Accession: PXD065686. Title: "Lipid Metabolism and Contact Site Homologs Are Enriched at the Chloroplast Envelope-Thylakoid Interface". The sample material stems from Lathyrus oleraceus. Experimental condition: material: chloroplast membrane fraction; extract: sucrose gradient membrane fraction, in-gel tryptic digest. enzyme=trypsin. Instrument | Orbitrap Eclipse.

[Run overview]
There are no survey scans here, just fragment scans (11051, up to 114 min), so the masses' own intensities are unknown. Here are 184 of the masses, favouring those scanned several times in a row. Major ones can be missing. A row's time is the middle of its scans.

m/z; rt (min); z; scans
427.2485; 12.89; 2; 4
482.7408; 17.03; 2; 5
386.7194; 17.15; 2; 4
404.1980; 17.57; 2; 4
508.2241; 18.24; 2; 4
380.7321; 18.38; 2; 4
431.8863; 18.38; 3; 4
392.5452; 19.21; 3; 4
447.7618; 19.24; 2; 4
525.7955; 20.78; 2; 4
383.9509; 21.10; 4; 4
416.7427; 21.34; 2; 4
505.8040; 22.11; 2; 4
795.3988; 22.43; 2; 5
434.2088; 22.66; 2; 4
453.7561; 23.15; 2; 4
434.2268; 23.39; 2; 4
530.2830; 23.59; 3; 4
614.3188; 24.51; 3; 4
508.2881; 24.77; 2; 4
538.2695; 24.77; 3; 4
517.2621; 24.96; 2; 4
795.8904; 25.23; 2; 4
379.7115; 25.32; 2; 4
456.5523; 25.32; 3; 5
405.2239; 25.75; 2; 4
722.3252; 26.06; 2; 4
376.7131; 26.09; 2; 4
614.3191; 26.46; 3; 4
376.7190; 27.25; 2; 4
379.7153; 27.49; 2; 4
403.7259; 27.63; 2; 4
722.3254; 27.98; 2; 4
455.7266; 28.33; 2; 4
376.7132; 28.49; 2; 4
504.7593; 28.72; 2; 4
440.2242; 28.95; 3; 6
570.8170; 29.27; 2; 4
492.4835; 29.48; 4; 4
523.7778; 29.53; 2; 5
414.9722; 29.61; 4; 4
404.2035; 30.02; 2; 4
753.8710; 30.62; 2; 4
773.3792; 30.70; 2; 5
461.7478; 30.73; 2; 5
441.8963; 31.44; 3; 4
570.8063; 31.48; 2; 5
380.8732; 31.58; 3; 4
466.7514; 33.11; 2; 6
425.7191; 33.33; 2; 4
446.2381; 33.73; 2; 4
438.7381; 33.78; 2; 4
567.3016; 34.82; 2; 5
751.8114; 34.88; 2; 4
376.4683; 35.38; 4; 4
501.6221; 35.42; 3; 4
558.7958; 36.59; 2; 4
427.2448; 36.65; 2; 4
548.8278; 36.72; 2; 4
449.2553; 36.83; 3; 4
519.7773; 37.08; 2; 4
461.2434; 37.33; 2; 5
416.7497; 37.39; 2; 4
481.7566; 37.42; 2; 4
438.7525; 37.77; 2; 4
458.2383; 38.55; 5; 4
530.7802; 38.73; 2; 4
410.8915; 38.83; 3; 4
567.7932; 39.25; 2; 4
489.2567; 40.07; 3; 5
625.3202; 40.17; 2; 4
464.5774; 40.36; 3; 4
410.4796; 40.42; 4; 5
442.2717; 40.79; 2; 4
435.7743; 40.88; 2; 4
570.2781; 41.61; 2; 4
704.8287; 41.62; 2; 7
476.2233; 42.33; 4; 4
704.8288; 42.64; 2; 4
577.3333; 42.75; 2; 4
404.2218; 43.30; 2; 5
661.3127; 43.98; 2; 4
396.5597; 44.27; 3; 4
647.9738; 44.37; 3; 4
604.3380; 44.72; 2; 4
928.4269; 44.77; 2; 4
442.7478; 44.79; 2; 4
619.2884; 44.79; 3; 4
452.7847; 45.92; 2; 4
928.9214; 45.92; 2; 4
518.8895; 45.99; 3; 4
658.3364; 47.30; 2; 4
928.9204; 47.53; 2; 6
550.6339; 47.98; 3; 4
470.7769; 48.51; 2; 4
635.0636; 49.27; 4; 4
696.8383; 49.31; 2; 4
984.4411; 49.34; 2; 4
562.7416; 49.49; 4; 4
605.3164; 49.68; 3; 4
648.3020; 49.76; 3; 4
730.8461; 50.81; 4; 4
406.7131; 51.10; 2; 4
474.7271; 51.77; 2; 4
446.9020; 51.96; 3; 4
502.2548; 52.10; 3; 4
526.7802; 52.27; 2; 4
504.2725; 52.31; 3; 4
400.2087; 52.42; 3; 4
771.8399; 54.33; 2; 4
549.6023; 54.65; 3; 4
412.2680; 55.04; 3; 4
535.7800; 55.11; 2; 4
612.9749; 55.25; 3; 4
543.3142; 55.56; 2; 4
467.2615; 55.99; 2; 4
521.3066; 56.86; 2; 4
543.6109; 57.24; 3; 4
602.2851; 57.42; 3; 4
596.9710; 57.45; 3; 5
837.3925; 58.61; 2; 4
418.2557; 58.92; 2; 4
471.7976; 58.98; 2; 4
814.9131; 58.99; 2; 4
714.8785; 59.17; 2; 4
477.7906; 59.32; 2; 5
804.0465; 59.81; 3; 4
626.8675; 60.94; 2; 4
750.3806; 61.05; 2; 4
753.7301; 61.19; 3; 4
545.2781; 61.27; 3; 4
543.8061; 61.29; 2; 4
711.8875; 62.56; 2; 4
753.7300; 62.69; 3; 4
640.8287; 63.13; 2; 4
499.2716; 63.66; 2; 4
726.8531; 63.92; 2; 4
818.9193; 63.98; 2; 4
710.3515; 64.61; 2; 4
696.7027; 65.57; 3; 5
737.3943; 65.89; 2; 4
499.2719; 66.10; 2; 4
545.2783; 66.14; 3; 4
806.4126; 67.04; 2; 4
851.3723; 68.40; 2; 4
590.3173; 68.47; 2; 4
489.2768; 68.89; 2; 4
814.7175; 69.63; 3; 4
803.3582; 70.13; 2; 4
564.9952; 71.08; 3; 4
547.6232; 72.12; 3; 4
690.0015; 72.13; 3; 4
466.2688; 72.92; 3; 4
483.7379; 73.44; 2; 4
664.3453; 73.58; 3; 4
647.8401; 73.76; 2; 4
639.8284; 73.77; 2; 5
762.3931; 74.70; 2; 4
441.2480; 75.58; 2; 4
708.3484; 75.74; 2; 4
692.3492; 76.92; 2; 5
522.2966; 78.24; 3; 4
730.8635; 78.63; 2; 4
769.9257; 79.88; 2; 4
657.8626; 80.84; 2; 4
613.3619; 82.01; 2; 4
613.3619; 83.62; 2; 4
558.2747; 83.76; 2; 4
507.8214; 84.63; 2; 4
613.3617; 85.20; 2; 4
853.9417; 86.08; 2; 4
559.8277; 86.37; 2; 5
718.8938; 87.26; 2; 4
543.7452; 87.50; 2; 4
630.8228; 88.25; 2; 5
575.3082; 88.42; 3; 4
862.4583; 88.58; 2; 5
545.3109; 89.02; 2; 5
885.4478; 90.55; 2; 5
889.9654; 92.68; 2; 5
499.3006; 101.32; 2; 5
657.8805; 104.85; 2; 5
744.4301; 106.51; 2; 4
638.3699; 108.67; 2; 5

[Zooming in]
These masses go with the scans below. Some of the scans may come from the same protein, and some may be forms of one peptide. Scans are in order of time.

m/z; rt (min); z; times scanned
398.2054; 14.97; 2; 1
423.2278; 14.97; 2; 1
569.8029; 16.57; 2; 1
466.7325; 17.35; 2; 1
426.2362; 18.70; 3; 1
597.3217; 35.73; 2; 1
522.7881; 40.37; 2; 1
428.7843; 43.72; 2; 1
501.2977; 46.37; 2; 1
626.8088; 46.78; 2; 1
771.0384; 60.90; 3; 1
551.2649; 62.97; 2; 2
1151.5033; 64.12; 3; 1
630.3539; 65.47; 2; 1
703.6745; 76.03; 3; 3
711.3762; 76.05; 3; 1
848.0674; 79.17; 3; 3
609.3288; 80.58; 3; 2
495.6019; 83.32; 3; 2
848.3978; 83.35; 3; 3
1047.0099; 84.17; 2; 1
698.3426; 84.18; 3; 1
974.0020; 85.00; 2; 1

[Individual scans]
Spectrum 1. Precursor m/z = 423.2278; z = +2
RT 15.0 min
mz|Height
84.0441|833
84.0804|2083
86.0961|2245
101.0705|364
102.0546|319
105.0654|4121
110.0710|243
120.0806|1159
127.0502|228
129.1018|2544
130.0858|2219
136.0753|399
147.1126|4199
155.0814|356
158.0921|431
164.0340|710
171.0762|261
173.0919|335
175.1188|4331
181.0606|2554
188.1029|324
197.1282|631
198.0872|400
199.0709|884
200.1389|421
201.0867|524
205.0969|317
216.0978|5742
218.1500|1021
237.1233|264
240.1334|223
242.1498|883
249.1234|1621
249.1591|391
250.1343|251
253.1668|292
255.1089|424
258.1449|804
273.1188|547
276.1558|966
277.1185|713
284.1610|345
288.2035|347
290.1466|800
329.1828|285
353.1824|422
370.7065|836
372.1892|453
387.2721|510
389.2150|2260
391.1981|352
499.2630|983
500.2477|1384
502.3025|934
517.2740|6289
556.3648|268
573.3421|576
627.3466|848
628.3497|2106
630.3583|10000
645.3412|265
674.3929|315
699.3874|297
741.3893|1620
Matched peaks: 84.0441 -> imm Q-NH3; 86.0961 -> imm L/I; 101.0705 -> imm Q; 158.0921 -> y1-NH3; 175.1188 -> y1; 188.1029 -> a2; 198.0872 -> b2-H2O; 199.0709 -> b2-NH3; 216.0978 -> b2; 242.1498 -> int(QI); 250.1343 -> y4-H2O^2+; 273.1188 -> y2-NH3; 290.1466 -> y2; 329.1828 -> b3; 370.7065 -> y6-H2O^2+; 372.1892 -> y3-NH3; 389.2150 -> y3; 499.2630 -> y4-H2O; 500.2477 -> y4-NH3; 517.2740 -> y4; 630.3583 -> y5; 741.3893 -> y6-NH3
Proposed sequence: SQIQVDR
P(correct): 0.99

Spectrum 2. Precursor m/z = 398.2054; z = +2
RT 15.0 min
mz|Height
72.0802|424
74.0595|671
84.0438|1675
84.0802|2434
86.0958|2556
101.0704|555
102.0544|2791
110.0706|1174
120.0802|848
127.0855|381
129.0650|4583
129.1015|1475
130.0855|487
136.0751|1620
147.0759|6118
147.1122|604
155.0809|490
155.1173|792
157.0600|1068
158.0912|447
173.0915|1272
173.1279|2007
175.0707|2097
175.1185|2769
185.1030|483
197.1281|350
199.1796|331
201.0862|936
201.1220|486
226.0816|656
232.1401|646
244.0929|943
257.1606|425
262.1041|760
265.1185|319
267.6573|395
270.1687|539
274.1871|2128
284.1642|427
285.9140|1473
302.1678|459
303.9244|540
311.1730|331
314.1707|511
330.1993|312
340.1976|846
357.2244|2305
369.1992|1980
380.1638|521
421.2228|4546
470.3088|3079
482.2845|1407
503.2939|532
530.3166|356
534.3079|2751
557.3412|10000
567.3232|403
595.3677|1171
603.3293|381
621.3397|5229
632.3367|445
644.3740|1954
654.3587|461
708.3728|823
Matched peaks: 72.0802 -> imm V; 86.0958 -> imm L/I; 147.0759 -> a2; 157.0600 -> b2-H2O; 158.0912 -> y1-NH3; 175.0707 -> b2; 175.1185 -> y1; 244.0929 -> b3-H2O; 257.1606 -> y2-NH3; 262.1041 -> b3; 267.6573 -> y4^2+; 274.1871 -> y2; 302.1678 -> y5-H2O^2+; 311.1730 -> y5^2+; 357.2244 -> y3-CH4SO; 421.2228 -> y3; 470.3088 -> y4-CH4SO; 534.3079 -> y4; 557.3412 -> y5-CH4SO; 603.3293 -> y5-H2O; 621.3397 -> y5; 644.3740 -> y6-CH4SO; 708.3728 -> y6
Proposed sequence: SSSLM(+15.99)VR
P(correct): 0.99

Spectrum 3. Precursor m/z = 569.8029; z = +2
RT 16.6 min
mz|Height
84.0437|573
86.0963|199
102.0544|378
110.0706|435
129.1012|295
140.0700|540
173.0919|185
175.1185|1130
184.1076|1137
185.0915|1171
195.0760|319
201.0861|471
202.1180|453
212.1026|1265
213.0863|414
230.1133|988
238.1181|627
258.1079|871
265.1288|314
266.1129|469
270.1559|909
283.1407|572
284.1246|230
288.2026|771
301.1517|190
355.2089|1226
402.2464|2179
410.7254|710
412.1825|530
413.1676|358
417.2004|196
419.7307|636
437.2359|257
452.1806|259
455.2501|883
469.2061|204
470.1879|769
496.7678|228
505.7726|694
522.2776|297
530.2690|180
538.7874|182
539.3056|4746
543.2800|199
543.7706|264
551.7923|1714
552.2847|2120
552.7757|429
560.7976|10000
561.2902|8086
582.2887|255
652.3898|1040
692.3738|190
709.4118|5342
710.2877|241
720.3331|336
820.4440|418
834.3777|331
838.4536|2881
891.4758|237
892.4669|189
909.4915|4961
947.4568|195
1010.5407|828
Matched peaks: 84.0437 -> imm E-H2O; 86.0963 -> imm L/I; 102.0544 -> imm E; 110.0706 -> imm H; 173.0919 -> int(TA); 175.1185 -> y1; 201.0861 -> int(AE); 202.1180 -> a2; 212.1026 -> b2-H2O; 213.0863 -> b2-NH3; 230.1133 -> b2; 258.1079 -> int(AEG); 283.1407 -> b3-H2O; 284.1246 -> b3-NH3; 288.2026 -> y2; 301.1517 -> b3; 355.2089 -> y6^2+; 402.2464 -> y3; 410.7254 -> y7-H2O^2+; 412.1825 -> b4-H2O; 413.1676 -> b4-NH3; 417.2004 -> b8-H2O^2+; 419.7307 -> y7^2+; 455.2501 -> y8^2+; 469.2061 -> b5-H2O; 470.1879 -> b5-NH3; 496.7678 -> y9-H2O^2+; 505.7726 -> y9^2+; 522.2776 -> y4-NH3; 539.3056 -> y4; 560.7976 -> precursor-H2O^2+; 561.2902 -> precursor-NH3^2+; 582.2887 -> b6-H2O; 652.3898 -> y5; 709.4118 -> y6; 720.3331 -> b7-NH3; 820.4440 -> y7-H2O; 834.3777 -> b8-NH3; 838.4536 -> y7; 891.4758 -> y8-H2O; 892.4669 -> y8-NH3; 909.4915 -> y8; 947.4568 -> b9-NH3; 1010.5407 -> y9
Proposed sequence: QTAEGLHNLR
P(correct): 0.99

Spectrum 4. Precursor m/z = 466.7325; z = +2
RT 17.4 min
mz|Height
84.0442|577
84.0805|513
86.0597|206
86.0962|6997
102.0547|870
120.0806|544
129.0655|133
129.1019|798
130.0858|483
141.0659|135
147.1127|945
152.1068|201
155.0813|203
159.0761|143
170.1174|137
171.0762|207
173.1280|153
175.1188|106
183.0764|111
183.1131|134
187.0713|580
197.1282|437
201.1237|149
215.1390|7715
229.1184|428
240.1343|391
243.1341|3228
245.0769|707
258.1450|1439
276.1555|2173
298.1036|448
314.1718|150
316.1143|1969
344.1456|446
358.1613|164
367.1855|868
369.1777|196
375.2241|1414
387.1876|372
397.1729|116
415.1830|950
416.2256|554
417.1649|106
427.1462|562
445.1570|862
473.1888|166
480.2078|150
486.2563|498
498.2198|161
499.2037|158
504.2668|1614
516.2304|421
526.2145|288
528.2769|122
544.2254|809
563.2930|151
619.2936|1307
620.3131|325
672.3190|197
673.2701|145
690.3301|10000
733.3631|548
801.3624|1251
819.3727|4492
Matched peaks: 84.0442 -> imm E-H2O; 84.0805 -> imm K-NH3; 86.0962 -> imm L/I; 102.0547 -> imm E; 129.1019 -> y1-H2O; 130.0858 -> y1-NH3; 147.1127 -> y1; 159.0761 -> int(AD-CO); 187.0713 -> int(AD); 201.1237 -> int(EV-CO); 215.1390 -> a2; 229.1184 -> int(EV); 243.1341 -> b2; 245.0769 -> int(DE); 258.1450 -> y2-H2O; 276.1555 -> y2; 298.1036 -> int(EAD-H2O); 314.1718 -> b3; 316.1143 -> int(EAD); 344.1456 -> int(DEV); 358.1613 -> int(EVE); 375.2241 -> y3; 415.1830 -> int(ADEV); 445.1570 -> int(EADE); 473.1888 -> int(DEVE); 486.2563 -> y4-H2O; 504.2668 -> y4; 619.2936 -> y5; 672.3190 -> y6-H2O; 690.3301 -> y6; 801.3624 -> y7-H2O; 819.3727 -> y7
Proposed sequence: LEADEVEK
P(correct): 0.99

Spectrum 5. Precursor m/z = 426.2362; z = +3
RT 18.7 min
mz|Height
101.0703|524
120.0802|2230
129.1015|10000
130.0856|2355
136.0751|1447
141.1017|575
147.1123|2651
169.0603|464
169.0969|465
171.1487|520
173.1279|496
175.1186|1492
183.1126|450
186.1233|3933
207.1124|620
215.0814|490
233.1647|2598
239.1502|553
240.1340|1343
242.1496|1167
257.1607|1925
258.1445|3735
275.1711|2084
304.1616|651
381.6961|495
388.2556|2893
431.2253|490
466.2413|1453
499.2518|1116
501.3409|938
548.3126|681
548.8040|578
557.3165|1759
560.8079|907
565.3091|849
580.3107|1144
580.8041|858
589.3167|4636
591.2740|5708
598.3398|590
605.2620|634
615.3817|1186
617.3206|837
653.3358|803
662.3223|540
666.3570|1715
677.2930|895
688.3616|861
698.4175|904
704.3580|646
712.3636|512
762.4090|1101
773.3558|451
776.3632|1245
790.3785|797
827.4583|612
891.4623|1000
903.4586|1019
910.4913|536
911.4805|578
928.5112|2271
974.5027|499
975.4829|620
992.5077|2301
Matched peaks: 101.0703 -> imm Q; 129.1015 -> a2; 130.0856 -> y1-NH3; 147.1123 -> y1; 186.1233 -> int(GK); 242.1496 -> int(LQ); 257.1607 -> y2-H2O; 258.1445 -> b5^2+; 275.1711 -> y2; 388.2556 -> y3; 501.3409 -> y4; 557.3165 -> y10-CH4SO^2+; 560.8079 -> y9^2+; 580.3107 -> y10-H2O^2+; 580.8041 -> y10-NH3^2+; 589.3167 -> y10^2+; 615.3817 -> y5; 662.3223 -> b6; 698.4175 -> y6-CH4SO; 712.3636 -> b7-CH4SO; 762.4090 -> y6; 776.3632 -> b7; 827.4583 -> y7-CH4SO; 891.4623 -> y7; 928.5112 -> y8-CH4SO; 974.5027 -> y8-H2O; 975.4829 -> y8-NH3; 992.5077 -> y8
Proposed sequence: VGKTEM(+15.99)NLLQK
P(correct): 0.99

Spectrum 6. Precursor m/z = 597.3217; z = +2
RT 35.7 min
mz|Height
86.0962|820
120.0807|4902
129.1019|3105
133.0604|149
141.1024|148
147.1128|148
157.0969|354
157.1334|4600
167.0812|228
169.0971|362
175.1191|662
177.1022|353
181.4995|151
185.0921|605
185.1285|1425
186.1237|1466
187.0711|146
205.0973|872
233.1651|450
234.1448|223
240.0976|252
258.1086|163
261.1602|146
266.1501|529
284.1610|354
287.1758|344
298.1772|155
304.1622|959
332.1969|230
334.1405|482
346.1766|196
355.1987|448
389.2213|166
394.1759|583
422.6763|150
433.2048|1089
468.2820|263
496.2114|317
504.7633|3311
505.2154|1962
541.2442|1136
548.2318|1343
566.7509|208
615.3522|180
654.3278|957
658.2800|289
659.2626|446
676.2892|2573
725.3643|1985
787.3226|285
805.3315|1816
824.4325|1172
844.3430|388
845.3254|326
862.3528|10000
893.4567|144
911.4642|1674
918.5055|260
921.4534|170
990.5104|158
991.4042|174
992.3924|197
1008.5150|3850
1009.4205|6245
Matched peaks: 86.0962 -> imm L/I; 120.0807 -> imm F; 129.1019 -> y1-H2O; 147.1128 -> y1; 169.0971 -> b2-NH3; 186.1237 -> b2; 234.1448 -> y2; 266.1501 -> b3-NH3; 284.1610 -> int(PSV); 332.1969 -> int(ALF); 355.1987 -> int(PSVA); 394.1759 -> y3; 468.2820 -> int(PSVAL); 504.7633 -> y9^2+; 541.2442 -> y4; 615.3522 -> int(PSVALF); 654.3278 -> y5; 725.3643 -> y6; 824.4325 -> y7; 893.4567 -> y8-H2O; 911.4642 -> y8; 990.5104 -> y9-H2O; 1008.5150 -> y9
Proposed sequence: GKPSVALFC(+57.02)SK
P(correct): 0.99

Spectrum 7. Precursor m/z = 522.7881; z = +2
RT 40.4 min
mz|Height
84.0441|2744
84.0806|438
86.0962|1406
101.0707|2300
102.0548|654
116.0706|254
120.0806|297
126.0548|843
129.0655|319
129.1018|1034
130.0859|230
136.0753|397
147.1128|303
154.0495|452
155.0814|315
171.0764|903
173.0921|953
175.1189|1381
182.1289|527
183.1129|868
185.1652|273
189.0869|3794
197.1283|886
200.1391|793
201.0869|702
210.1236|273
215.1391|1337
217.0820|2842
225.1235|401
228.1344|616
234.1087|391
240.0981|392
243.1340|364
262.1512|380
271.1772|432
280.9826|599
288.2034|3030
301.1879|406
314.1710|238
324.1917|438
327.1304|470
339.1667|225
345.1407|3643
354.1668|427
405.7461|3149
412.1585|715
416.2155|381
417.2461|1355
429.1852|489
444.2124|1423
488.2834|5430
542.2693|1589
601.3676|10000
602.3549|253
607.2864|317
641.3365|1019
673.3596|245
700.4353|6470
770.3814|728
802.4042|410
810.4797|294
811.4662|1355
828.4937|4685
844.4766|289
Matched peaks: 84.0441 -> imm E-H2O; 86.0962 -> imm L/I; 101.0707 -> imm Q; 102.0548 -> imm E; 173.0921 -> int(AE-CO); 175.1189 -> y1; 189.0869 -> a2; 200.1391 -> int(QV-CO); 201.0869 -> int(AE); 215.1391 -> int(EI-CO); 217.0820 -> b2; 225.1235 -> int(EI-H2O); 228.1344 -> int(QV); 243.1340 -> int(EI); 271.1772 -> y2-NH3; 288.2034 -> y2; 301.1879 -> y5^2+; 314.1710 -> int(IAE); 327.1304 -> b3-H2O; 345.1407 -> b3; 405.7461 -> y7-H2O^2+; 416.2155 -> a4; 417.2461 -> y3; 444.2124 -> b4; 488.2834 -> y4; 601.3676 -> y5; 700.4353 -> y6; 810.4797 -> y7-H2O; 811.4662 -> y7-NH3; 828.4937 -> y7
Proposed sequence: SEQVIAEIR
P(correct): 0.99

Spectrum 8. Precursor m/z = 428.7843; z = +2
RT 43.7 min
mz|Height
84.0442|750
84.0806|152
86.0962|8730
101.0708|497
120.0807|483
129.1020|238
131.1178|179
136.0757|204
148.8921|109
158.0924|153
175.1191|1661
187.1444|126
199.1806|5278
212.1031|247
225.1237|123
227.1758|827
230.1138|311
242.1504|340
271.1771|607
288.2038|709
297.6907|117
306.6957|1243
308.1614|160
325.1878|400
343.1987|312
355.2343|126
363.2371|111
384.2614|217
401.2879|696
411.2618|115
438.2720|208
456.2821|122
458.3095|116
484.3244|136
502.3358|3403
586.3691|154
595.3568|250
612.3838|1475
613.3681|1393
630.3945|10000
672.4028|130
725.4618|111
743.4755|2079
Matched peaks: 84.0442 -> imm Q-NH3; 86.0962 -> imm L/I; 101.0708 -> imm Q; 158.0924 -> y1-NH3; 175.1191 -> y1; 199.1806 -> a2; 212.1031 -> int(QT-H2O); 227.1758 -> b2; 230.1138 -> int(QT); 242.1504 -> int(IQ); 271.1771 -> y2-NH3; 288.2038 -> y2; 306.6957 -> y5-H2O^2+; 325.1878 -> int(IQT-H2O); 343.1987 -> int(IQT); 355.2343 -> b3; 363.2371 -> y6-H2O^2+; 384.2614 -> y3-NH3; 401.2879 -> y3; 438.2720 -> b4-H2O; 456.2821 -> b4; 484.3244 -> y4-H2O; 502.3358 -> y4; 612.3838 -> y5-H2O; 613.3681 -> y5-NH3; 630.3945 -> y5; 725.4618 -> y6-H2O; 743.4755 -> y6
Proposed sequence: IIQTIIR
P(correct): 0.99

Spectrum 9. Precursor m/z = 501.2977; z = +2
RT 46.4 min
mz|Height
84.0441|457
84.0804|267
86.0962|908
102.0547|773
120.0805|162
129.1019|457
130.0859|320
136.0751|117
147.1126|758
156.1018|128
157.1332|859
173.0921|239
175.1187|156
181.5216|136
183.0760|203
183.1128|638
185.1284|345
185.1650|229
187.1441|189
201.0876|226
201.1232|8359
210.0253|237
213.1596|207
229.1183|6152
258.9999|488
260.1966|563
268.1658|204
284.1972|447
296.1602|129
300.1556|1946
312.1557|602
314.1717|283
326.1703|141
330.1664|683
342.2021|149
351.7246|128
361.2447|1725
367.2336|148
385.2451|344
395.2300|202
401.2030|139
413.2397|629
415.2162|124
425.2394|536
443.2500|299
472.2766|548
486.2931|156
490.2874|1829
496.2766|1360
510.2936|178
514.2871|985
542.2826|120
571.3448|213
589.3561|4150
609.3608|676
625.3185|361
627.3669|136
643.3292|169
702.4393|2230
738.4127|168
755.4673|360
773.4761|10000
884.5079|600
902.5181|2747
Matched peaks: 84.0441 -> imm E-H2O; 84.0804 -> imm K-NH3; 86.0962 -> imm L/I; 102.0547 -> imm E; 129.1019 -> y1-H2O; 130.0859 -> y1-NH3; 147.1126 -> y1; 157.1332 -> int(AI-CO); 173.0921 -> int(EA-CO); 183.0760 -> int(EA-H2O); 185.1284 -> int(AI); 185.1650 -> int(IV-CO); 201.0876 -> int(EA); 201.1232 -> a2; 213.1596 -> int(IV); 229.1183 -> b2; 260.1966 -> y2; 284.1972 -> int(AIV); 296.1602 -> int(EAI-H2O); 300.1556 -> b3; 312.1557 -> int(VET-H2O); 314.1717 -> int(EAI); 330.1664 -> int(VET); 342.2021 -> int(IVE); 351.7246 -> y6^2+; 361.2447 -> y3; 385.2451 -> a4; 395.2300 -> b4-H2O; 413.2397 -> b4; 443.2500 -> y8-NH3^2+; 472.2766 -> y4-H2O; 490.2874 -> y4; 571.3448 -> y5-H2O; 589.3561 -> y5; 702.4393 -> y6; 755.4673 -> y7-H2O; 773.4761 -> y7; 884.5079 -> y8-H2O; 902.5181 -> y8
Proposed sequence: VEAIVETIK
P(correct): 0.99

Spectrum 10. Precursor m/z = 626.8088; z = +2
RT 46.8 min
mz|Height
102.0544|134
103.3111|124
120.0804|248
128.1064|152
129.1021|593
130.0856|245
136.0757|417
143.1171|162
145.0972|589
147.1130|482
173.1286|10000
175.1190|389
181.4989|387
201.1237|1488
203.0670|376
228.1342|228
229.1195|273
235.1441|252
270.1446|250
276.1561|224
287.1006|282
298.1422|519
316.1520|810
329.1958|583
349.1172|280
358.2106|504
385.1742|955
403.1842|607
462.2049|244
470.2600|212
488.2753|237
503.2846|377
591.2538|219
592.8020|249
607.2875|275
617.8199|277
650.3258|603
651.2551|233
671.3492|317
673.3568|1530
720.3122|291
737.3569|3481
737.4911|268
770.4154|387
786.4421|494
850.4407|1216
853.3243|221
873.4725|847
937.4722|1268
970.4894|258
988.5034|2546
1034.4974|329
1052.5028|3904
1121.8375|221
Matched peaks: 102.0544 -> imm E; 129.1021 -> y1-H2O; 130.0856 -> y1-NH3; 147.1130 -> y1; 173.1286 -> a2; 201.1237 -> b2; 203.0670 -> int(DS); 228.1342 -> int(NL); 229.1195 -> int(ID); 276.1561 -> y2; 298.1422 -> b3-H2O; 316.1520 -> b3; 349.1172 -> int(SM(+15.99)N); 385.1742 -> b4-H2O; 403.1842 -> b4; 462.2049 -> int(ISM(+15.99)N); 503.2846 -> y4; 650.3258 -> y5; 673.3568 -> y6-CH4SO; 737.3569 -> y6; 786.4421 -> y7-CH4SO; 850.4407 -> y7; 873.4725 -> y8-CH4SO; 937.4722 -> y8; 988.5034 -> y9-CH4SO; 1034.4974 -> y9-H2O; 1052.5028 -> y9
Proposed sequence: SIDSISM(+15.99)NLEK
P(correct): 0.99

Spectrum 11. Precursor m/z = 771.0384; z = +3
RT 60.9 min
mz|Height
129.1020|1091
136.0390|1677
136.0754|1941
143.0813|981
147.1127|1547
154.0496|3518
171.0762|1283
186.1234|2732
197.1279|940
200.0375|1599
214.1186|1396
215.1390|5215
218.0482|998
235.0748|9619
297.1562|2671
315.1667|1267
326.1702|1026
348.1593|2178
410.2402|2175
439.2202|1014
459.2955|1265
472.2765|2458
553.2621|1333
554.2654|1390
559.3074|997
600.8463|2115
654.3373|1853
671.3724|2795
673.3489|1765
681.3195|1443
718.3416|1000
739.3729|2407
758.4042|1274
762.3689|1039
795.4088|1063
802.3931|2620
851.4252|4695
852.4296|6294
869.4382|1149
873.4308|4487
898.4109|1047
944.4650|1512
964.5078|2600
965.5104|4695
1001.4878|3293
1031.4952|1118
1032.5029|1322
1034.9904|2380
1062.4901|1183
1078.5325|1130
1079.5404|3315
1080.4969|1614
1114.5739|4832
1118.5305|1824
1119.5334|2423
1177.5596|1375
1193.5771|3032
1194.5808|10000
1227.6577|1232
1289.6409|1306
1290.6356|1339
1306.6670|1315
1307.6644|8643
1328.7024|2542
Matched peaks: none
Proposed sequence: not identified
Seems to contain ions of: EITEEGKEYLSSAAENSPEVK, 3+, precursor 770.70. Ions: 147.1127 -> y1; 472.2765 -> y4; 559.3074 -> y5; 673.3489 -> y6; 802.3931 -> y7; 873.4308 -> y8; 944.4650 -> y9; 1031.4952 -> y10; 1118.5305 -> y11

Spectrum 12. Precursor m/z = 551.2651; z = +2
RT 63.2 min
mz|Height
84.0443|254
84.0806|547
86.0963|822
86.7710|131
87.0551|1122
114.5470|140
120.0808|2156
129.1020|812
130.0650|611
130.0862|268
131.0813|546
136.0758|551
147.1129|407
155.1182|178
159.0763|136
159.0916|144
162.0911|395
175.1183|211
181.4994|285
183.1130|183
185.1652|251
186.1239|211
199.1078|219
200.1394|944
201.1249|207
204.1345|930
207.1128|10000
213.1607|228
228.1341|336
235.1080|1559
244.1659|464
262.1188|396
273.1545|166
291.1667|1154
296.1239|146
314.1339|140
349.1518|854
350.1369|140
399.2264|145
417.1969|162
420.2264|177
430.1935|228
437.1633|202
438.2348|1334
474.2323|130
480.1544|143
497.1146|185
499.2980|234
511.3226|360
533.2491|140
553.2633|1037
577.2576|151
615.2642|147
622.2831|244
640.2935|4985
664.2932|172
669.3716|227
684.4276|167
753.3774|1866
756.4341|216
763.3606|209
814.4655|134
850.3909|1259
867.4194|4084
Matched peaks: 84.0806 -> imm K-NH3; 86.0963 -> imm L/I; 87.0551 -> imm N; 120.0808 -> imm F; 129.1020 -> y1-H2O; 130.0862 -> y1-NH3; 147.1129 -> y1; 183.1130 -> int(IS-H2O); 186.1239 -> y2-H2O; 200.1394 -> int(NI-CO); 201.1249 -> int(IS); 204.1345 -> y2; 207.1128 -> a2; 228.1341 -> int(NI); 235.1080 -> b2; 262.1188 -> int(FN); 273.1545 -> y3-H2O; 291.1667 -> y3; 349.1518 -> b3; 350.1369 -> int(SDF); 420.2264 -> y4-H2O; 430.1935 -> int(NISD); 437.1633 -> int(SDFS); 438.2348 -> y4; 553.2633 -> y5; 622.2831 -> y6-H2O; 640.2935 -> y6; 664.2932 -> b6; 753.3774 -> y7; 850.3909 -> y8-NH3; 867.4194 -> y8
Proposed sequence: SFNISDFSGK
P(correct): 0.99

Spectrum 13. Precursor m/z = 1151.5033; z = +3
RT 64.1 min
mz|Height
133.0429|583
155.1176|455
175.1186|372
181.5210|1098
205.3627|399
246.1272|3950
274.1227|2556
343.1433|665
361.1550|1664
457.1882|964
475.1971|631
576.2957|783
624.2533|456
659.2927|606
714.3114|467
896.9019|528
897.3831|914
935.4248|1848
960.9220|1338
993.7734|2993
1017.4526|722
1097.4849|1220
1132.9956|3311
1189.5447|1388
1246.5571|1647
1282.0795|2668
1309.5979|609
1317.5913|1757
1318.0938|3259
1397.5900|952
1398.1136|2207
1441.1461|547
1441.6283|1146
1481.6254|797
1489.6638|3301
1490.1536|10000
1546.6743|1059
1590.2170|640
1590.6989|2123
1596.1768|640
Matched peaks: 133.0429 -> a1; 175.1186 -> y1; 246.1272 -> a2; 274.1227 -> b2; 343.1433 -> b3-H2O; 361.1550 -> b3; 457.1882 -> b4-H2O; 475.1971 -> b4; 576.2957 -> y4; 659.2927 -> b6; 896.9019 -> y14^2+; 935.4248 -> y7; 960.9220 -> y15^2+; 1017.4526 -> y16^2+; 1097.4849 -> y17^2+; 1132.9956 -> y18^2+; 1189.5447 -> y19^2+; 1246.5571 -> y20^2+; 1282.0795 -> y21^2+; 1317.5913 -> y22^2+; 1318.0938 -> y22^2+ isotope; 1397.5900 -> y23^2+; 1441.1461 -> y24^2+; 1489.6638 -> y25^2+; 1490.1536 -> y25^2+ isotope; 1546.6743 -> y26^2+; 1590.2170 -> y27^2+
Proposed sequence: C(+57.02)LSNPSC(+57.02)AANIAC(+57.02)LQTC(+57.02)NNRPDETEC(+57.02)QIR
P(correct): 0.99

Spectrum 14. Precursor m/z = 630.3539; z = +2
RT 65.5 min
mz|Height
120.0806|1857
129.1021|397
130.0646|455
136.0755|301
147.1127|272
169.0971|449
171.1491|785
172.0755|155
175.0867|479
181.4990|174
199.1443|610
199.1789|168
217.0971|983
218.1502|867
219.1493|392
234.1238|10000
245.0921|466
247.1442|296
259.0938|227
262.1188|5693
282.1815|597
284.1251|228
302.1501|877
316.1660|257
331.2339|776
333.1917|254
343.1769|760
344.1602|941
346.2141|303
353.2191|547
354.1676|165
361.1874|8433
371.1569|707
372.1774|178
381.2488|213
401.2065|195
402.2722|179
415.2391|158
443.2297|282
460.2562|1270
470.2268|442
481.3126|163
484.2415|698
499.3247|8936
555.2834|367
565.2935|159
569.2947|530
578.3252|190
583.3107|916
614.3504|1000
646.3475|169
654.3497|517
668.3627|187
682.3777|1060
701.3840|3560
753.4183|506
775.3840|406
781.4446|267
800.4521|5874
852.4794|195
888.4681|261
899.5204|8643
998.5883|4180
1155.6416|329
Matched peaks: 120.0806 -> imm F; 129.1021 -> y1-H2O; 147.1127 -> y1; 169.0971 -> int(PA); 171.1491 -> int(VV-CO); 199.1443 -> int(VV); 218.1502 -> y2; 219.1493 -> int(FV-CO); 234.1238 -> a2; 245.0921 -> b2-NH3; 247.1442 -> int(FV); 262.1188 -> b2; 282.1815 -> int(PAI); 284.1251 -> int(DPA); 331.2339 -> y3; 333.1917 -> a3; 343.1769 -> b3-H2O; 344.1602 -> b3-NH3; 346.2141 -> int(FVV); 353.2191 -> int(PAIA); 361.1874 -> b3; 371.1569 -> int(SDPA); 401.2065 -> int(VVSD); 402.2722 -> y4; 443.2297 -> b4-NH3; 460.2562 -> b4; 499.3247 -> y5; 614.3504 -> y6; 701.3840 -> y7; 800.4521 -> y8; 899.5204 -> y9; 998.5883 -> y10
Proposed sequence: NFVVVSDPAIAK
P(correct): 0.99

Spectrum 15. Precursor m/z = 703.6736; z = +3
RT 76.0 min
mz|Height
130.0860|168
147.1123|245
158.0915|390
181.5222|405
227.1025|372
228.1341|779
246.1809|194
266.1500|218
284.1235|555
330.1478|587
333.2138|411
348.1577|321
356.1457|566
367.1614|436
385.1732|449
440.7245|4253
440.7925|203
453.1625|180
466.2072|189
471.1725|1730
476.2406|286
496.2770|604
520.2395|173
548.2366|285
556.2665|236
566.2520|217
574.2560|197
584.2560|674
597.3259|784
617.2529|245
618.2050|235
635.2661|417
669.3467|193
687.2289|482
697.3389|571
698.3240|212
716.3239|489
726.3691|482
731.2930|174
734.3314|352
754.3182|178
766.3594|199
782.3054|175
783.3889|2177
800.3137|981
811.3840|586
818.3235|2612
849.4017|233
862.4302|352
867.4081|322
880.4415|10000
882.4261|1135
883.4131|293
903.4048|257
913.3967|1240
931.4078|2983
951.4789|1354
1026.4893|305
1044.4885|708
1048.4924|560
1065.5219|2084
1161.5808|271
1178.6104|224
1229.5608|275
Matched peaks: 130.0860 -> y1-NH3; 147.1123 -> y1; 227.1025 -> int(PE); 228.1341 -> int(LN); 246.1809 -> y2; 284.1235 -> int(PGE); 330.1478 -> b3-H2O; 333.2138 -> y3; 348.1577 -> b3; 356.1457 -> int(PEE); 385.1732 -> int(PGET); 440.7245 -> y8^2+; 471.1725 -> int(PEED); 476.2406 -> y9^2+; 496.2770 -> y4; 548.2366 -> int(PGETY); 574.2560 -> b5; 584.2560 -> int(PEEDL); 597.3259 -> y5; 635.2661 -> int(PGETYS); 697.3389 -> int(PEEDLL); 726.3691 -> y6; 766.3594 -> y7-NH3; 783.3889 -> y7; 800.3137 -> b7-H2O; 818.3235 -> b7; 862.4302 -> y8-H2O; 867.4081 -> b8-CH4SO; 880.4415 -> y8; 913.3967 -> b8-H2O; 931.4078 -> b8; 951.4789 -> y9; 1026.4893 -> b9-H2O; 1044.4885 -> b9; 1048.4924 -> y10-NH3; 1065.5219 -> y10; 1161.5808 -> y11-NH3; 1178.6104 -> y11; 1229.5608 -> b11
Proposed sequence: ISM(+15.99)PEEDLLNAPGETYSVK
P(correct): 0.99

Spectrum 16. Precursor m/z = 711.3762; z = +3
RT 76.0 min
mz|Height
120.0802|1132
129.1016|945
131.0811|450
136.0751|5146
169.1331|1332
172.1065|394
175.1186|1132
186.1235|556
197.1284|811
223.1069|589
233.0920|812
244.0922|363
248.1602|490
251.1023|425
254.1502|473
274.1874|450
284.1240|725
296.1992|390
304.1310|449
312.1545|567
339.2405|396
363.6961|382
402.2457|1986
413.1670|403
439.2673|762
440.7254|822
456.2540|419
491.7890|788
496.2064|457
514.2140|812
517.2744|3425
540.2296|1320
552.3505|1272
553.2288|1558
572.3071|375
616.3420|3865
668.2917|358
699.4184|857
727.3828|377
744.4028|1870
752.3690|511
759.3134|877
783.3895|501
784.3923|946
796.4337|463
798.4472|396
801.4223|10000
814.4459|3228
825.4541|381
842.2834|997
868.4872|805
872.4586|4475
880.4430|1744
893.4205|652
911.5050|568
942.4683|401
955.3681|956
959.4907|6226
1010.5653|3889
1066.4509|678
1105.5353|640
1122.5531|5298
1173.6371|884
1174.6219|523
Matched peaks: 120.0802 -> imm F; 136.0751 -> imm Y; 169.1331 -> int(PV-CO); 175.1186 -> y1; 186.1235 -> b2; 197.1284 -> int(PV); 223.1069 -> int(YS-CO); 233.0920 -> int(YS-H2O); 244.0922 -> int(DQ); 251.1023 -> int(YS); 254.1502 -> int(GPV); 274.1874 -> y2; 312.1545 -> int(DPV); 363.6961 -> y6-H2O^2+; 402.2457 -> y3; 439.2673 -> b5; 456.2540 -> b9^2+; 517.2744 -> y4; 552.3505 -> b6; 572.3071 -> int(PVIFD); 616.3420 -> y5; 699.4184 -> b7; 744.4028 -> y6; 784.3923 -> y7-NH3; 796.4337 -> b8-H2O; 801.4223 -> y7; 814.4459 -> b8; 872.4586 -> y8; 911.5050 -> b9; 942.4683 -> y9-NH3; 959.4907 -> y9; 1010.5653 -> b10; 1105.5353 -> y10-NH3; 1122.5531 -> y10; 1173.6371 -> b11
Proposed sequence: GKGPVIFDPVYSAGQVDQVR
P(correct): 0.99

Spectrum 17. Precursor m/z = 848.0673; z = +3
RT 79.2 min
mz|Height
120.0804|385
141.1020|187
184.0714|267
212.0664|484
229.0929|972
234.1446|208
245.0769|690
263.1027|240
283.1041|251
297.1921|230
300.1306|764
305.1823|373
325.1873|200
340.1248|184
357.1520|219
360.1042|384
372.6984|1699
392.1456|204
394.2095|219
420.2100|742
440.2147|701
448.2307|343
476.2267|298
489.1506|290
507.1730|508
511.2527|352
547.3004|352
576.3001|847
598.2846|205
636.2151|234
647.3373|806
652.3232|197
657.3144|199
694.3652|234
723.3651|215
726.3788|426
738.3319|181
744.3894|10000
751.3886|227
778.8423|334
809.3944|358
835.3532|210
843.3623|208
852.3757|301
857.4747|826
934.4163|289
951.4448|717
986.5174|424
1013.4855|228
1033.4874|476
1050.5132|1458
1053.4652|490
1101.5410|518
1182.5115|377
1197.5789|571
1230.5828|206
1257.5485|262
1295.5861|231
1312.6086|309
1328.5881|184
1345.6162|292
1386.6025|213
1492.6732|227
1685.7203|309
Matched peaks: 120.0804 -> imm F; 212.0664 -> b2-NH3; 229.0929 -> b2; 234.1446 -> y2; 245.0769 -> int(DE); 263.1027 -> int(FD); 283.1041 -> b3-NH3; 300.1306 -> b3; 305.1823 -> y3; 325.1873 -> int(PAGV); 340.1248 -> b4-NH3; 357.1520 -> b4; 360.1042 -> int(DED); 372.6984 -> y8^2+; 392.1456 -> int(FDE); 420.2100 -> y4; 440.2147 -> int(PAGVD); 448.2307 -> int(PHNV); 476.2267 -> b9^2+; 489.1506 -> int(DEDE); 507.1730 -> int(FDED); 511.2527 -> int(PAGVDA); 547.3004 -> int(PHNVV); 576.3001 -> y6; 647.3373 -> y7; 694.3652 -> int(PHNVVF); 726.3788 -> y8-H2O; 738.3319 -> b7; 744.3894 -> y8; 778.8423 -> b14^2+; 835.3532 -> b8-NH3; 843.3623 -> b15^2+; 852.3757 -> b8; 857.4747 -> y9; 934.4163 -> b9-NH3; 951.4448 -> b9; 986.5174 -> y10; 1033.4874 -> b10-NH3; 1050.5132 -> b10; 1101.5410 -> y11; 1197.5789 -> b11; 1230.5828 -> y12; 1295.5861 -> b12-NH3; 1312.6086 -> b12; 1328.5881 -> y13-NH3; 1345.6162 -> y13; 1492.6732 -> y14; 1685.7203 -> b15
Proposed sequence: NNAGFPHNVVFDEDEIPAGVDASK
P(correct): 0.99

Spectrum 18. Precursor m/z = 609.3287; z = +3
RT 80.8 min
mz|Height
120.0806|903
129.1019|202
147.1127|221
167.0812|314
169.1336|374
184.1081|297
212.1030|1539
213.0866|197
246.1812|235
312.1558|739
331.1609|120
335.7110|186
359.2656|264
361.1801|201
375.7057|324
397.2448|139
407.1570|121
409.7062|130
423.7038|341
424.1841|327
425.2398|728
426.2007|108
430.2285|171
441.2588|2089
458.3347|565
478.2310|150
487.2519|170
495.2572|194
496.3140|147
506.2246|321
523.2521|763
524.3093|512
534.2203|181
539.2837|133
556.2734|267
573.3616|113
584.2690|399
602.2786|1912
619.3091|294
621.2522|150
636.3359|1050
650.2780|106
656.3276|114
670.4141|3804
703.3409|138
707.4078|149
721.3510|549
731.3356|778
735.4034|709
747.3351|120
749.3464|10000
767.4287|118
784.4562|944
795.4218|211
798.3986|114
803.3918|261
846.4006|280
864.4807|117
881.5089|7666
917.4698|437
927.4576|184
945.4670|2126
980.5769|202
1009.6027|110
Matched peaks: 120.0806 -> imm F; 129.1019 -> y1-H2O; 147.1127 -> y1; 184.1081 -> int(PN-CO); 212.1030 -> int(PN); 213.0866 -> int(PD); 246.1812 -> y2; 312.1558 -> int(PDV); 331.1609 -> b3; 335.7110 -> y6^2+; 359.2656 -> y3; 423.7038 -> b8^2+; 424.1841 -> int(PNPD); 425.2398 -> int(PDVL); 426.2007 -> int(NPDV); 430.2285 -> b4; 441.2588 -> y8^2+; 458.3347 -> y4; 487.2519 -> b5; 523.2521 -> int(PNPDV); 524.3093 -> int(PDVLV); 573.3616 -> y5; 584.2690 -> b6-H2O; 602.2786 -> b6; 636.3359 -> int(PNPDVL); 670.4141 -> y6; 721.3510 -> a7; 731.3356 -> b7-H2O; 749.3464 -> b7; 767.4287 -> y7-NH3; 784.4562 -> y7; 846.4006 -> b8; 864.4807 -> y8-NH3; 881.5089 -> y8; 917.4698 -> a9; 927.4576 -> b9-H2O; 945.4670 -> b9; 980.5769 -> y9
Proposed sequence: KSDVGDFPVPNPDVLVK
P(correct): 0.99

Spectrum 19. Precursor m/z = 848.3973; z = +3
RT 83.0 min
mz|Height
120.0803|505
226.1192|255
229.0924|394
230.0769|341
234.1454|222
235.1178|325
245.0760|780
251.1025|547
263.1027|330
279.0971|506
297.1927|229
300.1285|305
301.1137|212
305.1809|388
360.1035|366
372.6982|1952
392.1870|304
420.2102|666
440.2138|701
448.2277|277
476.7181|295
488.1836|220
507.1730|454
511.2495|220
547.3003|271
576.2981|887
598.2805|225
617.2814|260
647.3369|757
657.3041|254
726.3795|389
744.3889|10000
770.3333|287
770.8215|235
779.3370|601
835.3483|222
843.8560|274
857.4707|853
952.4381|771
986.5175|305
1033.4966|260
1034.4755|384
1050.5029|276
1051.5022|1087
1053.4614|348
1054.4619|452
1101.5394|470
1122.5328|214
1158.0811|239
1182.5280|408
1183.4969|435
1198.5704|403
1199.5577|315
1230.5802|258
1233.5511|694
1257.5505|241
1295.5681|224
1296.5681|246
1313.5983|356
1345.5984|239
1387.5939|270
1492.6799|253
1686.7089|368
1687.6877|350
Matched peaks: 120.0803 -> imm F; 226.1192 -> int(PAG); 230.0769 -> b2; 234.1454 -> y2; 235.1178 -> int(PH); 245.0760 -> int(DE); 263.1027 -> int(FD); 301.1137 -> b3; 305.1809 -> y3; 360.1035 -> int(DED); 372.6982 -> y8^2+; 420.2102 -> y4; 440.2138 -> int(PAGVD); 448.2277 -> int(PHNV); 476.7181 -> b9^2+; 488.1836 -> b5-NH3; 507.1730 -> int(FDED); 511.2495 -> int(PAGVDA); 547.3003 -> int(PHNVV); 576.2981 -> y6; 647.3369 -> y7; 657.3041 -> b12^2+; 726.3795 -> y8-H2O; 744.3889 -> y8; 770.3333 -> b14-H2O^2+; 770.8215 -> b14-NH3^2+; 779.3370 -> b14^2+; 835.3483 -> b8-H2O; 843.8560 -> b15^2+; 857.4707 -> y9; 952.4381 -> b9; 986.5175 -> y10; 1033.4966 -> b10-H2O; 1034.4755 -> b10-NH3; 1051.5022 -> b10; 1101.5394 -> y11; 1198.5704 -> b11; 1230.5802 -> y12; 1295.5681 -> b12-H2O; 1296.5681 -> b12-NH3; 1313.5983 -> b12; 1345.5984 -> y13; 1492.6799 -> y14; 1686.7089 -> b15
Proposed sequence: NN(+0.98)AGFPHNVVFDEDEIPAGVDASK
P(correct): 0.45
Runners-up: N(+0.98)NAGFPHNVVFDEDEIPAGVDASK (0.25); NNAGFPHN(+0.98)VVFDEDEIPAGVDASK (0.25)
Localization is not certain.

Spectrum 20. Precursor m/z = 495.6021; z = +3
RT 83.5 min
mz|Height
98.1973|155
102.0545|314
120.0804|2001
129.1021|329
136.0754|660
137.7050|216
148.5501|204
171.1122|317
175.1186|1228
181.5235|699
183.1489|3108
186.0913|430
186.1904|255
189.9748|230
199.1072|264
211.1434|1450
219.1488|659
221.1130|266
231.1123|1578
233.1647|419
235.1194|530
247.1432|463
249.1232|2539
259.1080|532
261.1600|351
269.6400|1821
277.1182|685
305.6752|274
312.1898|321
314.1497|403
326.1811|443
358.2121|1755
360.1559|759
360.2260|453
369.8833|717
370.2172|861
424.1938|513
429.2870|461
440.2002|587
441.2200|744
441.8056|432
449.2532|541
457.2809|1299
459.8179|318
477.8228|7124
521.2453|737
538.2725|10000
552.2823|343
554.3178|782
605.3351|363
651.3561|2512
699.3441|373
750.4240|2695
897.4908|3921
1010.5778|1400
Matched peaks: 102.0545 -> a1; 120.0804 -> imm F; 171.1122 -> int(TP-CO); 175.1186 -> y1; 183.1489 -> int(PL-CO); 199.1072 -> int(TP); 211.1434 -> int(PL); 219.1488 -> int(FV-CO); 221.1130 -> y3^2+; 233.1647 -> int(LF-CO); 235.1194 -> int(PH); 247.1432 -> int(FV); 249.1232 -> a2; 259.1080 -> b2-H2O; 261.1600 -> int(LF); 269.6400 -> y4^2+; 277.1182 -> b2; 312.1898 -> int(TPL); 326.1811 -> y5^2+; 358.2121 -> int(PLF); 360.1559 -> b3-H2O; 360.2260 -> int(LFV); 369.8833 -> y9^3+; 370.2172 -> y9^3+ isotope; 424.1938 -> y3-NH3; 441.2200 -> y3; 449.2532 -> y7^2+; 457.2809 -> int(PLFV); 521.2453 -> y4-NH3; 538.2725 -> y4; 554.3178 -> y9^2+; 651.3561 -> y5; 750.4240 -> y6; 897.4908 -> y7; 1010.5778 -> y8
Proposed sequence: EFTPLFVIPHER
P(correct): 0.99

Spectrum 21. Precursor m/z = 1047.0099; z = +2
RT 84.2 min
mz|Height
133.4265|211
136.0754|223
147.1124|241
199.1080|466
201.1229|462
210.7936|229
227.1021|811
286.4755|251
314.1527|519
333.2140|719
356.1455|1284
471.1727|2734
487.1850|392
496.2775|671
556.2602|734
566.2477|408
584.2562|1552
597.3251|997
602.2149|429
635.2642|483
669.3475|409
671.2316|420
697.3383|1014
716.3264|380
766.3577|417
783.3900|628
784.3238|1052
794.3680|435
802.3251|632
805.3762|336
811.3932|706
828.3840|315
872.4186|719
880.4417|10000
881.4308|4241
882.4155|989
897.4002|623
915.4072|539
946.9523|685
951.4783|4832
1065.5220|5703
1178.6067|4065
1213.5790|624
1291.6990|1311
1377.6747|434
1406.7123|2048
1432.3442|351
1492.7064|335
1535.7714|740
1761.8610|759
Against scan 15, this peptide measures about 15.99 Da lighter. Shared peaks include scan 15's y3, y4, y5, y7, y8, y9, y10 and y11. Shifted by that mass: scan 15's b7 to 802.3251, b8 to 915.4072, b11 to 1213.5790.
Matched peaks: 136.0754 -> imm Y; 147.1124 -> y1; 199.1080 -> int(PE-CO); 201.1229 -> b2; 227.1021 -> int(PE); 314.1527 -> b3-H2O; 333.2140 -> y3; 356.1455 -> int(PEE); 471.1727 -> int(PEED); 487.1850 -> int(MPEE); 496.2775 -> y4; 584.2562 -> int(PEEDL); 597.3251 -> y5; 635.2642 -> int(PGETYS); 697.3383 -> int(PEEDLL); 766.3577 -> y7-NH3; 783.3900 -> y7; 784.3238 -> b7-H2O; 802.3251 -> b7; 872.4186 -> y16-H2O^2+; 880.4417 -> y8; 881.4308 -> y16^2+; 897.4002 -> b8-H2O; 915.4072 -> b8; 946.9523 -> y17^2+; 951.4783 -> y9; 1065.5220 -> y10; 1178.6067 -> y11; 1213.5790 -> b11; 1291.6990 -> y12; 1406.7123 -> y13; 1535.7714 -> y14; 1761.8610 -> y16
Proposed sequence: ISMPEEDLLNAPGETYSVK
P(correct): 0.99

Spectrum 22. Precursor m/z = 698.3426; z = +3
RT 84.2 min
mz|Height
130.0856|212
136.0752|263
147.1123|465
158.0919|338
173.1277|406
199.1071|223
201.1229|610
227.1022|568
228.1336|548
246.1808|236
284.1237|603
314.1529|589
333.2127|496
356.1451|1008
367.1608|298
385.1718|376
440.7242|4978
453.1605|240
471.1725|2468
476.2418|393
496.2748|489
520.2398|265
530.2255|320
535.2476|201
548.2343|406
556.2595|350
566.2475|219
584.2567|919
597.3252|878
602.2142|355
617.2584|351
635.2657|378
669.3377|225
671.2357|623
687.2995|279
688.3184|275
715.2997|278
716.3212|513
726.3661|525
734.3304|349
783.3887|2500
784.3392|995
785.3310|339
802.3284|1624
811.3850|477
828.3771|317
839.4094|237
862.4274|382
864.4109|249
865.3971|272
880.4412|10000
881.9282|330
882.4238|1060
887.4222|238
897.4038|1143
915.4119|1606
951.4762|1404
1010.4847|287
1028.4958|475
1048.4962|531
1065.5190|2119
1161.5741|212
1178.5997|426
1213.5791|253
Same neutral mass as scan 21, at another charge and at about the same time. The peaks in common include scan 21's y3, y4, y5, y7, y8, y9, y10 and y11.
Matched peaks: 130.0856 -> y1-NH3; 136.0752 -> imm Y; 147.1123 -> y1; 173.1277 -> a2; 199.1071 -> int(PE-CO); 201.1229 -> b2; 227.1022 -> int(PE); 228.1336 -> int(LN); 246.1808 -> y2; 284.1237 -> int(PGE); 314.1529 -> b3-H2O; 333.2127 -> y3; 356.1451 -> int(PEE); 385.1718 -> int(PGET); 440.7242 -> y8^2+; 471.1725 -> int(PEED); 476.2418 -> y9^2+; 496.2748 -> y4; 548.2343 -> int(PGETY); 584.2567 -> int(PEEDL); 597.3252 -> y5; 635.2657 -> int(PGETYS); 687.2995 -> b6; 726.3661 -> y6; 783.3887 -> y7; 802.3284 -> b7; 862.4274 -> y8-H2O; 880.4412 -> y8; 887.4222 -> a8; 897.4038 -> b8-H2O; 915.4119 -> b8; 951.4762 -> y9; 1010.4847 -> b9-H2O; 1028.4958 -> b9; 1048.4962 -> y10-NH3; 1065.5190 -> y10; 1161.5741 -> y11-NH3; 1178.5997 -> y11; 1213.5791 -> b11
Proposed sequence: ISMPEEDLLNAPGETYSVK
P(correct): 0.99

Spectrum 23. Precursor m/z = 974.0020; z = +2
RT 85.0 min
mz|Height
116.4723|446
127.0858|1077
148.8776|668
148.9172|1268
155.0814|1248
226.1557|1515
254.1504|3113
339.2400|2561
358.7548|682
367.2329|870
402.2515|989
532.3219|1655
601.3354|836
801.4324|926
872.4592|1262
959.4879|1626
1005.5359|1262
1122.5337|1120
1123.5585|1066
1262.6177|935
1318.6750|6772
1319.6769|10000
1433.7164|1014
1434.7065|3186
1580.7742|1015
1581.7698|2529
Relative to scan 16, the neutral mass is about 185.12 Da lighter. The peaks in common include scan 16's y3, y7, y8, y9 and y10. Moved by the same mass: that scan's b5 to 254.1504 (b3 here), b6 to 367.2329 (b4 here).
Matched peaks: 127.0858 -> a2; 155.0814 -> b2; 226.1557 -> a3; 254.1504 -> b3; 339.2400 -> a4; 367.2329 -> b4; 402.2515 -> y3; 801.4324 -> y7; 872.4592 -> y8; 959.4879 -> y9; 1122.5337 -> y10; 1318.6750 -> y12; 1319.6769 -> y12 isotope; 1433.7164 -> y13; 1580.7742 -> y14
Proposed sequence: GPVIFDPVYSAGQVDQVR
P(correct): 0.99

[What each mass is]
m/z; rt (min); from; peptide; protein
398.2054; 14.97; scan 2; SSSLM(+15.99)VR; rpoC2
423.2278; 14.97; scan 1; SQIQVDR; rpoC2
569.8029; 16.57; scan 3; QTAEGLHNLR; Photosynthetic NDH subunit of lumenal location 2 (A0A9D4YFL2)
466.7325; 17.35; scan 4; LEADEVEK; Violaxanthin de-epoxidase (A0A9D4XP18)
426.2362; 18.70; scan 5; VGKTEM(+15.99)NLLQK; Violaxanthin de-epoxidase (A0A9D4XP18)
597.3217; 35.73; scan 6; GKPSVALFC(+57.02)SK; Photosynthetic NDH subunit of subcomplex B 1 (A0A9D4VZ51)
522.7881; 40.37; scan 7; SEQVIAEIR; rpoC2
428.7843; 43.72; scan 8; IIQTIIR; non-specific serine/threonine protein kinase (A0A9D5B780)
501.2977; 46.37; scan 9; VEAIVETIK; atpE
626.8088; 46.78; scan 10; SIDSISM(+15.99)NLEK; rpoC2
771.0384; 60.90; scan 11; unlabelled; -
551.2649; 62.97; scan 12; SFNISDFSGK; Violaxanthin de-epoxidase (A0A9D4XP18)
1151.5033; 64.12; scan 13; C(+57.02)LSNPSC(+57.02)AANIAC(+57.02)LQTC(+57.02)NNRPDETEC(+57.02)QIR; Violaxanthin de-epoxidase (A0A9D4XP18)
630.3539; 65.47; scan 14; NFVVVSDPAIAK; Carotene epsilon-monooxygenase, chloroplastic (A0A9D5A5C6)
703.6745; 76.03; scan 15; ISM(+15.99)PEEDLLNAPGETYSVK; PETE
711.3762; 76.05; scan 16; GKGPVIFDPVYSAGQVDQVR; Uroporphyrinogen decarboxylase (A0A9D4WWA2)
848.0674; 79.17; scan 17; NNAGFPHNVVFDEDEIPAGVDASK; PETE
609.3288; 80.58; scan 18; KSDVGDFPVPNPDVLVK; Violaxanthin de-epoxidase (A0A9D4XP18)
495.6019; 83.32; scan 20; EFTPLFVIPHER; Photosynthetic NDH subunit of subcomplex B 1 (A0A9D4VZ51)
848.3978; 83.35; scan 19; NN(+0.98)AGFPHNVVFDEDEIPAGVDASK (site uncertain); PETE
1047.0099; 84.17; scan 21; ISMPEEDLLNAPGETYSVK; PETE
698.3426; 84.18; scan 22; ISMPEEDLLNAPGETYSVK; PETE
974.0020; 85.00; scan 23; GPVIFDPVYSAGQVDQVR; Uroporphyrinogen decarboxylase (A0A9D4WWA2)

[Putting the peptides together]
- Scans 1, 2, 7 and 10: 4 peptides of DNA-directed RNA polymerase subunit beta'' (rpoC2, P12227). These scans cover residues 212-220, 451-457, 471-477 and 946-956 of its 1163 residues.
- Scans 4, 5, 12, 13 and 18: 5 peptides of Violaxanthin de-epoxidase (KIW84_030223, A0A9D4XP18). These scans cover residues 144-172, 199-225, 406-416 and 448-455 of its 467 residues.
- Scans 6 and 20: 2 peptides of Photosynthetic NDH subunit of subcomplex B 1 (KIW84_076945, A0A9D4VZ51). These scans cover residues 352-363 and 412-422 of its 469 residues.
- Scans 15, 17, 19, 21 and 22: 2 peptides of Plastocyanin, chloroplastic (PETE, P16002). These scans cover residues 100-142 of its 168 residues.
- Scans 16 and 23: 2 peptides of Uroporphyrinogen decarboxylase (KIW84_053866, A0A9D4WWA2). These scans cover residues 132-151 of its 385 residues.